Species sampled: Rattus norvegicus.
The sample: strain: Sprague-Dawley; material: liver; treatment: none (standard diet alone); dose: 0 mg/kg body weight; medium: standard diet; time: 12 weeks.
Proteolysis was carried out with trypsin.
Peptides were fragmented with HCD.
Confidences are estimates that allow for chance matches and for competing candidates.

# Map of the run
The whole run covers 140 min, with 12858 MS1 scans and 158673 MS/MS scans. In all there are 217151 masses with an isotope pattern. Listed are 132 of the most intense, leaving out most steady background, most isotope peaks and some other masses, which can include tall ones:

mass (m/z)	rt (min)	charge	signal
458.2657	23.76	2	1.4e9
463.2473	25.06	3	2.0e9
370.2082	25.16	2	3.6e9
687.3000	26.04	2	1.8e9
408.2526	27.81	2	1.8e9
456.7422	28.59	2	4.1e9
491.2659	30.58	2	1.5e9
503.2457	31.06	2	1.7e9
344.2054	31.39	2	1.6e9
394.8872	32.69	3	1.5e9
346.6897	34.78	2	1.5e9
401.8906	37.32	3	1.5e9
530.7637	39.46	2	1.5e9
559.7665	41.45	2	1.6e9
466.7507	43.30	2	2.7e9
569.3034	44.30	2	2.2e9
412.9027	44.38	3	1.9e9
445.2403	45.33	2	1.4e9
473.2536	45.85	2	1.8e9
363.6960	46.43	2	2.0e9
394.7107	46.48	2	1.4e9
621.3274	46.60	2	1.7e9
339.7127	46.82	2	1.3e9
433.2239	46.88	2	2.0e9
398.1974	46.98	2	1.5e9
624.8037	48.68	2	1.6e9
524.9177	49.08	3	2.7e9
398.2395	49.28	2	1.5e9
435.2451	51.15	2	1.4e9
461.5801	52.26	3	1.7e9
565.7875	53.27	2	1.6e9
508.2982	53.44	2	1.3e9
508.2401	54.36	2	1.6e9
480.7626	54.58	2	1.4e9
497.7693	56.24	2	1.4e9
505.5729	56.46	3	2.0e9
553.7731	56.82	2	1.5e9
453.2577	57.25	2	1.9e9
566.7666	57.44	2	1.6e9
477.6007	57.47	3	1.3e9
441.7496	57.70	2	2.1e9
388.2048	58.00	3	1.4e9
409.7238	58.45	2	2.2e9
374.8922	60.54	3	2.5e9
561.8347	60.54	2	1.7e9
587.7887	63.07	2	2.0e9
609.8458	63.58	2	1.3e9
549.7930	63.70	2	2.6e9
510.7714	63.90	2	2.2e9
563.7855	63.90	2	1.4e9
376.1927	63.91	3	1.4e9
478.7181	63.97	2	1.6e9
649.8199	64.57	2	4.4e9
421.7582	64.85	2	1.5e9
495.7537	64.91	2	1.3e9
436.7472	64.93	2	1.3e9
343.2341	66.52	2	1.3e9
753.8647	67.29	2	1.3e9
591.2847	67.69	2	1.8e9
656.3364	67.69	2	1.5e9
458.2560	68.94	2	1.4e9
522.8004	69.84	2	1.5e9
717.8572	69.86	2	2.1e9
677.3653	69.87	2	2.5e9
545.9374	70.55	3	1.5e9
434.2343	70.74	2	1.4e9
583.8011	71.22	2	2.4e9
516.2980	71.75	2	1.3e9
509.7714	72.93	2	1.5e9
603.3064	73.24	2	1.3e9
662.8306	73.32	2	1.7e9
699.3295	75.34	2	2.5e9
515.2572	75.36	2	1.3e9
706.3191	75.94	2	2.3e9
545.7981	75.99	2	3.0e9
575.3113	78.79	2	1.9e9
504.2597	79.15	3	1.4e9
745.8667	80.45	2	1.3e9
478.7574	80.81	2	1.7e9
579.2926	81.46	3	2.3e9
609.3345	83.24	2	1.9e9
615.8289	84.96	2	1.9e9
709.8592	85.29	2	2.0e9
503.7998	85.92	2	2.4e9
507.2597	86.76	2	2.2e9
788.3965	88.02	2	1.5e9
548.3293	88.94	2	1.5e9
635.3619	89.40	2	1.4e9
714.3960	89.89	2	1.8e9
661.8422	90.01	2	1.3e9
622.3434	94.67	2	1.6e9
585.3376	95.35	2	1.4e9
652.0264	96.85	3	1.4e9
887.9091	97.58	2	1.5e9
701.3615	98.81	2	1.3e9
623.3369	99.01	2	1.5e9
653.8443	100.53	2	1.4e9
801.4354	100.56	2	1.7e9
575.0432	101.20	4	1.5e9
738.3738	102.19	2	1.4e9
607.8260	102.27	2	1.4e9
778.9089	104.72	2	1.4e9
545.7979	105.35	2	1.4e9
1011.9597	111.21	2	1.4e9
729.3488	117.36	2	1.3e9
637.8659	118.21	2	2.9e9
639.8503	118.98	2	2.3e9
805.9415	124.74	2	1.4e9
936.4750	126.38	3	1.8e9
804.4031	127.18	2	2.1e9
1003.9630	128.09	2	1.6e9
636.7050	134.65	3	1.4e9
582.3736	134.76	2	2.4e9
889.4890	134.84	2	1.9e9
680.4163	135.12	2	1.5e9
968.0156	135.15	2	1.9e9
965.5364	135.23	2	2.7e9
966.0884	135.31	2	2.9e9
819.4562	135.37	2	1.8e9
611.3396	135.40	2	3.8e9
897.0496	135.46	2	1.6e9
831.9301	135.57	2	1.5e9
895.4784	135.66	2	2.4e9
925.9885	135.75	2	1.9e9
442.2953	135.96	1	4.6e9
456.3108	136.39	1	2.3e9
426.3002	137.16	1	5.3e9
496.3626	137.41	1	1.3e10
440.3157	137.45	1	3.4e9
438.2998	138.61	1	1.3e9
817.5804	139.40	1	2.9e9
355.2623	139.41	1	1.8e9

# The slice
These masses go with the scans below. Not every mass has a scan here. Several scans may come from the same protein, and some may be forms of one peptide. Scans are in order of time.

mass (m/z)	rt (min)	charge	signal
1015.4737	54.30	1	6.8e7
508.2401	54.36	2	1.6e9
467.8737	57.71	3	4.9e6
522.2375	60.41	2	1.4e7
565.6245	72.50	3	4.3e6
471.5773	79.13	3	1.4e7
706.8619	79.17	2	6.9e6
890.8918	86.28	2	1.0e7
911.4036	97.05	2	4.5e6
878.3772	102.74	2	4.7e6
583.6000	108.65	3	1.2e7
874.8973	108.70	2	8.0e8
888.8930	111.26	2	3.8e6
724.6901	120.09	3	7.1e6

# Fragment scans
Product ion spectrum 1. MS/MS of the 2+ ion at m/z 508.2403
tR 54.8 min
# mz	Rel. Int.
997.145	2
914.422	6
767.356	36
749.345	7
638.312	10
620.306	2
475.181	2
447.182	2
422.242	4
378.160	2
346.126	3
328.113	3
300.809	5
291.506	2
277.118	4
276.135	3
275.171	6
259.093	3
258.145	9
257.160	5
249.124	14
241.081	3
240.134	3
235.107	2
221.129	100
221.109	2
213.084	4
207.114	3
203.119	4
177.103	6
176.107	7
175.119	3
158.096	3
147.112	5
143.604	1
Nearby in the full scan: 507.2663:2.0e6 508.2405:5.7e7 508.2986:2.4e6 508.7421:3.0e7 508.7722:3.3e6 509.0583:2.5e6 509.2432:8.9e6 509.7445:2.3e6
Peak annotations:
| m/z | ion |
|---|---|
| 147.112 | y1 |
| 207.114 | internal SF-CO |
| 221.129 | a2 |
| 235.107 | internal SF |
| 241.081 | internal EE-H2O |
| 249.124 | b2 |
| 257.160 | y2-H2O |
| 258.145 | y2-NH3 |
| 259.093 | internal EE |
| 275.171 | y2 |
| 276.135 | internal FQ |
| 277.118 | internal FE |
| 328.113 | internal EES-H2O |
| 346.126 | internal EES |
| 378.160 | b3 |
| 422.242 | y3 |
| 620.306 | y5-H2O |
| 638.312 | y5 |
| 749.345 | y6-H2O |
| 767.356 | y6 |
| 914.422 | y7 |
Possible identities:
  TFEESFQK [almost certain]
Protein: Carbamoyl-phosphate synthase [ammonia], mitochondrial (Cps1, P07756)

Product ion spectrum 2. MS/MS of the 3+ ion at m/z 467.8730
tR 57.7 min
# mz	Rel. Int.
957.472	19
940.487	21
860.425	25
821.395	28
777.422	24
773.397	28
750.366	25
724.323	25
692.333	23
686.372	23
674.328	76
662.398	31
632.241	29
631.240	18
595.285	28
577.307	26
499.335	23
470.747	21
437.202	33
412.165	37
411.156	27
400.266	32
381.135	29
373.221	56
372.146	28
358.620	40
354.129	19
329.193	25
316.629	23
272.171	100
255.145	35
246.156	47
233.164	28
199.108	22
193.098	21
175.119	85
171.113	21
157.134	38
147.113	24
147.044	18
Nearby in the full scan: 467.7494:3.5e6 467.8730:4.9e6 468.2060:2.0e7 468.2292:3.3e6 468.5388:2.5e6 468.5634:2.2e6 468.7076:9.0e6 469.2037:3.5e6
Peak annotations:
| m/z | ion |
|---|---|
| 175.119 | y1 |
| 255.145 | y2-NH3 |
| 272.171 | y2 |
| 373.221 | y3 |
| 381.135 | b3-CH4SO |
| 577.307 | y5 |
| 674.328 | y6 |
| 773.397 | y7 |
| 860.425 | y8 |
| 957.472 | y9 |
Possible identities:
  M(ox)C(cam)HPSVD(-h2o)GFTPR [highly likely]
Protein: Carbamoyl-phosphate synthase [ammonia], mitochondrial (Cps1, P07756)

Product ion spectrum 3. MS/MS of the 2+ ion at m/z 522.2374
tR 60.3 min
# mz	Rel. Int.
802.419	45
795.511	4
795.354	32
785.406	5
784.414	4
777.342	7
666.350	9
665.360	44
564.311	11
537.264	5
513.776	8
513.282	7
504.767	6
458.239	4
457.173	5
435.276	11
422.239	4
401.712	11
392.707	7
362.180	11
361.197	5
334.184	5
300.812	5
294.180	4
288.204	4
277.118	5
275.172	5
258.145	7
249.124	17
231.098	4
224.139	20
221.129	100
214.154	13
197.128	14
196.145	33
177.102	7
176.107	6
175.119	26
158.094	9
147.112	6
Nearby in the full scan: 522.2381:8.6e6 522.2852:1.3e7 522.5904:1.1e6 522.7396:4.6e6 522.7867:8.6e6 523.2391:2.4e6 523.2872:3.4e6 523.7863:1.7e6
Against scan 1, the neutral mass is about 27.99 Da heavier. Shared peaks include scan 1's b2, y1, y2 and y3. Shifted by that mass: that scan's y6 to 795.354.
Peak annotations:
| m/z | ion |
|---|---|
| 147.112 | y1 |
| 221.129 | a2 |
| 249.124 | b2 |
| 258.145 | y2-NH3 |
| 275.172 | y2 |
| 422.239 | y3 |
| 537.264 | y4 |
| 777.342 | y6-H2O |
| 795.354 | y6 |
Possible identities:
  TFEES(fo)FQK [highly likely]
Protein: Carbamoyl-phosphate synthase [ammonia], mitochondrial (Cps1, P07756)

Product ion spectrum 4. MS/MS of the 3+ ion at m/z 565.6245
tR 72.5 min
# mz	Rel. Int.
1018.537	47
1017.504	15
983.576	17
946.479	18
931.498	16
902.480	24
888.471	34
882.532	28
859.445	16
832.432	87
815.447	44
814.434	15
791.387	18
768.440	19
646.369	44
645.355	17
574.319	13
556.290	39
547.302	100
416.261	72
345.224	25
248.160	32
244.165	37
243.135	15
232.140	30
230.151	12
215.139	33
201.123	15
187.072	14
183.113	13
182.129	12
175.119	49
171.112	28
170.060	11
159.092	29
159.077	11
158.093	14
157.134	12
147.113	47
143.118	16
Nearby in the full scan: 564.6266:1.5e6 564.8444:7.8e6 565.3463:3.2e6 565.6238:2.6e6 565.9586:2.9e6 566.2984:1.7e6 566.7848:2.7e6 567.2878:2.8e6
Peak annotations:
| m/z | ion |
|---|---|
| 143.118 | a2 |
| 158.093 | y1-NH3 |
| 159.077 | internal GE-CO |
| 171.112 | b2 |
| 175.119 | y1 |
| 187.072 | internal GE |
| 230.151 | a3 |
| 232.140 | y2 |
| 345.224 | y3 |
| 416.261 | y4 |
| 547.302 | y5 |
| 646.369 | y6 |
| 791.387 | y15++ |
| 832.432 | y8 |
| 931.498 | y9 |
| 1018.537 | y10 |
Possible identities:
  IGSSM(ox)K(cam)SVGEVMAIGR [more likely than not]
  (cam)-IGSSM(ox)KSVGEVMAIGR [less likely]
The site of the modification is ambiguous.
Protein: Carbamoyl-phosphate synthase [ammonia], mitochondrial (Cps1, P07756), if the peptide is right

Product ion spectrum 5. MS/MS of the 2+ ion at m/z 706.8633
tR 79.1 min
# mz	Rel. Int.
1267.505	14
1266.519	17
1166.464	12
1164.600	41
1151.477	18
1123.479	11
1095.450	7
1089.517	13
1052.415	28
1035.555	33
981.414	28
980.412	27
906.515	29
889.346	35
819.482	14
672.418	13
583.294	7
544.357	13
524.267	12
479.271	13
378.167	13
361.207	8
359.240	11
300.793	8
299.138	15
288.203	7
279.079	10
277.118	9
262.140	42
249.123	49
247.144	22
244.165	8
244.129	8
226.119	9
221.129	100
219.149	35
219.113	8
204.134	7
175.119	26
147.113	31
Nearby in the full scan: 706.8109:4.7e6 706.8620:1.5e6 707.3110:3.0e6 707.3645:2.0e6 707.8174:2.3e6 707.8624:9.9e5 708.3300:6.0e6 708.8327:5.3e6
Compared with scan 1, this peptide measures about 397.25 Da heavier. Recurring here: scan 1's b2 and b3. Moved by the same mass: scan 1's y1 to 544.357 (y4 here), y2 to 672.418 (y5 here), y3 to 819.482 (y6 here), y5 to 1035.555 (y8 here), y6 to 1164.600 (y9 here).
Peak annotations:
| m/z | ion |
|---|---|
| 175.119 | y1 |
| 221.129 | a2 |
| 249.123 | b2 |
| 277.118 | internal FE |
| 288.203 | y2 |
| 359.240 | y3 |
| 378.167 | b3 |
| 544.357 | y4 |
| 672.418 | y5 |
| 819.482 | y6 |
| 906.515 | y7 |
| 1035.555 | y8 |
| 1164.600 | y9 |
Possible identities:
  TFEESFQK(cam)ALR [highly likely]
Protein: Carbamoyl-phosphate synthase [ammonia], mitochondrial (Cps1, P07756)

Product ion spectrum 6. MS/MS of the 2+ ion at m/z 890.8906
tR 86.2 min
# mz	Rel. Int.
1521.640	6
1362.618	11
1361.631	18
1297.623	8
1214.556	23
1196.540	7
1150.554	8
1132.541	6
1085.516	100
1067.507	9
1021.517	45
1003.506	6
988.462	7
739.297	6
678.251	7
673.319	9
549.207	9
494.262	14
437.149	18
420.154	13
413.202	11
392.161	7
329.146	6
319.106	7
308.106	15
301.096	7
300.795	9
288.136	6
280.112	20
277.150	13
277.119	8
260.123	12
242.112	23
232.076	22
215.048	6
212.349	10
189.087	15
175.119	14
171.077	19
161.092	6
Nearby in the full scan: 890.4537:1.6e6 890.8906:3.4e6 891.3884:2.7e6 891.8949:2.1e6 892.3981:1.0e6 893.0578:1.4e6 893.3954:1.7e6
Peak annotations:
| m/z | ion |
|---|---|
| 161.092 | a2 |
| 171.077 | b2-H2O |
| 189.087 | b2 |
| 232.076 | internal AC(cam) |
| 242.112 | b3-H2O |
| 260.123 | b3 |
| 277.119 | internal FE |
| 280.112 | internal C(cam)F-CO |
| 301.096 | internal SAC(cam)-H2O |
| 308.106 | internal C(cam)F |
| 319.106 | internal SAC(cam) |
| 392.161 | a4 |
| 413.202 | internal PSLD |
| 420.154 | b4 |
| 437.149 | internal C(cam)FE |
| 549.207 | b5-H2O |
| 673.319 | y5 |
| 678.251 | b6-H2O |
| 739.297 | internal PSLDYM(diox) |
| 988.462 | y8 |
| 1067.507 | y9-H2O |
| 1085.516 | y9 |
| 1196.540 | y10-H2O |
| 1214.556 | y10 |
| 1361.631 | y11 |
| 1521.640 | y12 |
Possible identities:
  TSAC(cam)FEPSLDYM(diox)VTK [highly likely]
Protein: Carbamoyl-phosphate synthase [ammonia], mitochondrial (Cps1, P07756)

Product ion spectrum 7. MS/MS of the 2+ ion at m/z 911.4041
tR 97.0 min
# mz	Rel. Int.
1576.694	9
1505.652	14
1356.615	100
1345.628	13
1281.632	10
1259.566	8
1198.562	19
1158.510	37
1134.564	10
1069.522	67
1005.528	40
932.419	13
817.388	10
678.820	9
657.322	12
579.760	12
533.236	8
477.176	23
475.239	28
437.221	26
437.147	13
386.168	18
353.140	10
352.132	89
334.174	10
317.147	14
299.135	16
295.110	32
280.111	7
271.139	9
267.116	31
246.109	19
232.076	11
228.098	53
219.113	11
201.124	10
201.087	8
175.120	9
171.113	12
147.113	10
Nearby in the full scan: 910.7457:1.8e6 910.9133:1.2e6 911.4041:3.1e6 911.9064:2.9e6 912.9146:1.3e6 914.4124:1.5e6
Peak annotations:
| m/z | ion |
|---|---|
| 147.113 | y1 |
| 228.098 | b2-H2O |
| 246.109 | b2 |
| 299.135 | b3-H2O |
| 317.147 | b3 |
| 437.147 | internal C(cam)FE |
| 477.176 | b4 |
| 657.322 | y5 |
| 1005.528 | y9-CH4SO |
| 1069.522 | y9 |
| 1134.564 | y10-CH4SO |
| 1198.562 | y10 |
| 1281.632 | y11-CH4SO |
| 1345.628 | y11 |
| 1505.652 | y12 |
| 1576.694 | y13 |
Possible identities:
  (cam)-TSAC(cam)FEPSLDYM(ox)VTK [more likely than not]
Protein: Carbamoyl-phosphate synthase [ammonia], mitochondrial (Cps1, P07756), if the peptide is right

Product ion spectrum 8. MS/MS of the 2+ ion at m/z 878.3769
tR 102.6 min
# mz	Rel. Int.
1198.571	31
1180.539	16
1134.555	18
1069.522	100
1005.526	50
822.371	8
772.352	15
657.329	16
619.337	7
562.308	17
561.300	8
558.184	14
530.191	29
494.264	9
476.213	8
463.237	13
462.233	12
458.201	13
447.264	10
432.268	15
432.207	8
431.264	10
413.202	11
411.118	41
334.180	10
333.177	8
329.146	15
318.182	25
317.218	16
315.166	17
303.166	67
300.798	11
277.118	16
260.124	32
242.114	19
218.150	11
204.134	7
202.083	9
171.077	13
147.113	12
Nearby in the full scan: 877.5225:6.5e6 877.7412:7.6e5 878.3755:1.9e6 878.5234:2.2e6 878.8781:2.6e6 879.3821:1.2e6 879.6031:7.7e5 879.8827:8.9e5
Peak annotations:
| m/z | ion |
|---|---|
| 147.113 | y1 |
| 171.077 | b2-H2O |
| 242.114 | b3-H2O |
| 260.124 | b3 |
| 277.118 | internal FE |
| 411.118 | b4 |
| 413.202 | internal PSLD |
| 494.264 | y4 |
| 530.191 | a5 |
| 558.184 | b5 |
| 657.329 | y5 |
| 772.352 | y6 |
| 1005.526 | y9-CH4SO |
| 1069.522 | y9 |
| 1198.571 | y10 |
Possible identities:
  TSAC(triox)FEPSLDYM(ox)VTK [highly likely]
Protein: Carbamoyl-phosphate synthase [ammonia], mitochondrial (Cps1, P07756)

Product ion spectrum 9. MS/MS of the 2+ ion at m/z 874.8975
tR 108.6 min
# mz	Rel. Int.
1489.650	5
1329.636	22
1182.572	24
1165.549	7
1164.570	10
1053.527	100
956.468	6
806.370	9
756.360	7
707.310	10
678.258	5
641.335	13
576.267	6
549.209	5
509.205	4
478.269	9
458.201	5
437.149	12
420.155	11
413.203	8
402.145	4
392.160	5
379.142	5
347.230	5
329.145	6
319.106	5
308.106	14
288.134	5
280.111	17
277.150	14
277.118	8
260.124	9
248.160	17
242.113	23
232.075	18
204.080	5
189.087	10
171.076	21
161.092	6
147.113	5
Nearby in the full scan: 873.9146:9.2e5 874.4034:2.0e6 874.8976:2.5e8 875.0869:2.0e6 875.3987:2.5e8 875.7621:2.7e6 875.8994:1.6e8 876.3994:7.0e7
Relative to scan 6, this peptide measures about 31.99 Da lighter. Shared peaks include that scan's b2, b3 and b4. Moved by the same mass: that scan's y5 to 641.335, y8 to 956.468, y9 to 1053.527, y10 to 1182.572, y11 to 1329.636.
Peak annotations:
| m/z | ion |
|---|---|
| 147.113 | y1 |
| 161.092 | a2 |
| 171.076 | b2-H2O |
| 189.087 | b2 |
| 204.080 | internal AC(cam)-CO |
| 232.075 | internal AC(cam) |
| 242.113 | b3-H2O |
| 248.160 | y2 |
| 260.124 | b3 |
| 277.118 | internal FE |
| 280.111 | internal C(cam)F-CO |
| 308.106 | internal C(cam)F |
| 319.106 | internal SAC(cam) |
| 347.230 | y3 |
| 379.142 | internal AC(cam)F |
| 392.160 | a4 |
| 402.145 | b4-H2O |
| 413.203 | internal PSLD |
| 420.155 | b4 |
| 437.149 | internal C(cam)FE |
| 478.269 | y4 |
| 509.205 | internal DYMV |
| 549.209 | b5-H2O |
| 576.267 | internal PSLDY |
| 641.335 | y5 |
| 678.258 | b6-H2O |
| 707.310 | internal PSLDYM |
| 756.360 | y6 |
| 956.468 | y8 |
| 1053.527 | y9 |
| 1164.570 | y10-H2O |
| 1165.549 | y10-NH3 |
| 1182.572 | y10 |
| 1329.636 | y11 |
Possible identities:
  TSAC(cam)FEPSLDYMVTK [almost certain]
Protein: Carbamoyl-phosphate synthase [ammonia], mitochondrial (Cps1, P07756)

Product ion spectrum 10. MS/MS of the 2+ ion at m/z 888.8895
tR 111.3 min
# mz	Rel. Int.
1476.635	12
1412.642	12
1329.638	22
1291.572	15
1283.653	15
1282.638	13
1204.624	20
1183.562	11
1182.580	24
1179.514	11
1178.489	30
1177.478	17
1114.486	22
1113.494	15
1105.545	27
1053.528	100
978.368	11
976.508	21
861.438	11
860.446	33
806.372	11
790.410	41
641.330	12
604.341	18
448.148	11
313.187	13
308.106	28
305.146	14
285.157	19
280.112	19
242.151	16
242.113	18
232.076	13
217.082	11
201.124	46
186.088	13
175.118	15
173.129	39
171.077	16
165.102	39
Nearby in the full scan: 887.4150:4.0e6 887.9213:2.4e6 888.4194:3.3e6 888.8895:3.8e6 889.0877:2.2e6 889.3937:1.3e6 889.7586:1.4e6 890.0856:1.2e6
Peak annotations:
| m/z | ion |
|---|---|
| 217.082 | b2 |
| 448.148 | b4 |
| 641.330 | y5 |
| 1053.528 | y9 |
| 1182.580 | y10 |
| 1329.638 | y11 |
Possible identities:
  (fo)-TSAC(cam)FEPSLDYMVTK [less likely]
  TS(fo)AC(cam)FEPSLDYMVTK [less likely]
  T(fo)SAC(cam)FEPSLDYMVTK [less likely]
The site of the modification is ambiguous.
Protein: Carbamoyl-phosphate synthase [ammonia], mitochondrial (Cps1, P07756), if the peptide is right

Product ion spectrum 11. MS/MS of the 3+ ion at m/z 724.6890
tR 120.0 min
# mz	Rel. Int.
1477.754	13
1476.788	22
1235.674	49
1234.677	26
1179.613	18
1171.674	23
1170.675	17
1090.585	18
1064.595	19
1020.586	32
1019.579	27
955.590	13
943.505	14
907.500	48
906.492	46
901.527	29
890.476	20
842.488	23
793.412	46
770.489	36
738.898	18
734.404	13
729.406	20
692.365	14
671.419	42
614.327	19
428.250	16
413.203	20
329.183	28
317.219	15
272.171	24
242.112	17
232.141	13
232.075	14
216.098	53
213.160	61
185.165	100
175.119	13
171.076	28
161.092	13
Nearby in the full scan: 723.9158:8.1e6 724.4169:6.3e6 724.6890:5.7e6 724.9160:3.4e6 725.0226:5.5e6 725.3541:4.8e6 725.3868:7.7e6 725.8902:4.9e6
Peak annotations:
| m/z | ion |
|---|---|
| 161.092 | a2 |
| 171.076 | b2-H2O |
| 175.119 | y1 |
| 242.112 | b3-H2O |
| 272.171 | y2 |
| 413.203 | internal PSLD |
| 671.419 | y5 |
| 738.898 | y12++ |
| 770.489 | y6 |
| 901.527 | y7 |
| 1064.595 | y8 |
| 1179.613 | y9 |
| 1476.788 | y12 |
Possible identities:
  TSAC(cam)FEPSLDYMVTK(cam)IPR [about even]
Protein: Carbamoyl-phosphate synthase [ammonia], mitochondrial (Cps1, P07756), if the peptide is right

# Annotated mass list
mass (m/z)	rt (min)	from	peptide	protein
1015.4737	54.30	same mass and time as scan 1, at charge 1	TFEESFQK	Cps1
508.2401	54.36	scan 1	TFEESFQK	Cps1
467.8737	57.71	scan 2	M(ox)C(cam)HPSVD(-h2o)GFTPR	Cps1
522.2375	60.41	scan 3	TFEES(fo)FQK	Cps1
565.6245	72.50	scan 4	IGSSM(ox)K(cam)SVGEVMAIGR (uncertain)	Cps1, if the peptide is right
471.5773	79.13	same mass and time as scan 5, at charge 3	TFEESFQK(cam)ALR	Cps1
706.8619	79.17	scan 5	TFEESFQK(cam)ALR	Cps1
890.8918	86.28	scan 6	TSAC(cam)FEPSLDYM(diox)VTK	Cps1
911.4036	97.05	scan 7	(cam)-TSAC(cam)FEPSLDYM(ox)VTK (uncertain)	Cps1, if the peptide is right
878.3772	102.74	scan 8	TSAC(triox)FEPSLDYM(ox)VTK	Cps1
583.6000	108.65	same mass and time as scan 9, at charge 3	TSAC(cam)FEPSLDYMVTK	Cps1
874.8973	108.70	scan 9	TSAC(cam)FEPSLDYMVTK	Cps1
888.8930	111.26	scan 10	(fo)-TSAC(cam)FEPSLDYMVTK (only a guess)	Cps1, if the peptide is right
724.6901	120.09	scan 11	TSAC(cam)FEPSLDYMVTK(cam)IPR (only a guess)	Cps1, if the peptide is right

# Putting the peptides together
- Scans 1, 2, 3, 5, 6, 8 and 9: 4 peptides of Carbamoyl-phosphate synthase [ammonia], mitochondrial (Cps1, P07756). These scans cover residues 758-772 and 804-826 of its 1500 residues. Scans 4, 7, 10 and 11 may belong here too.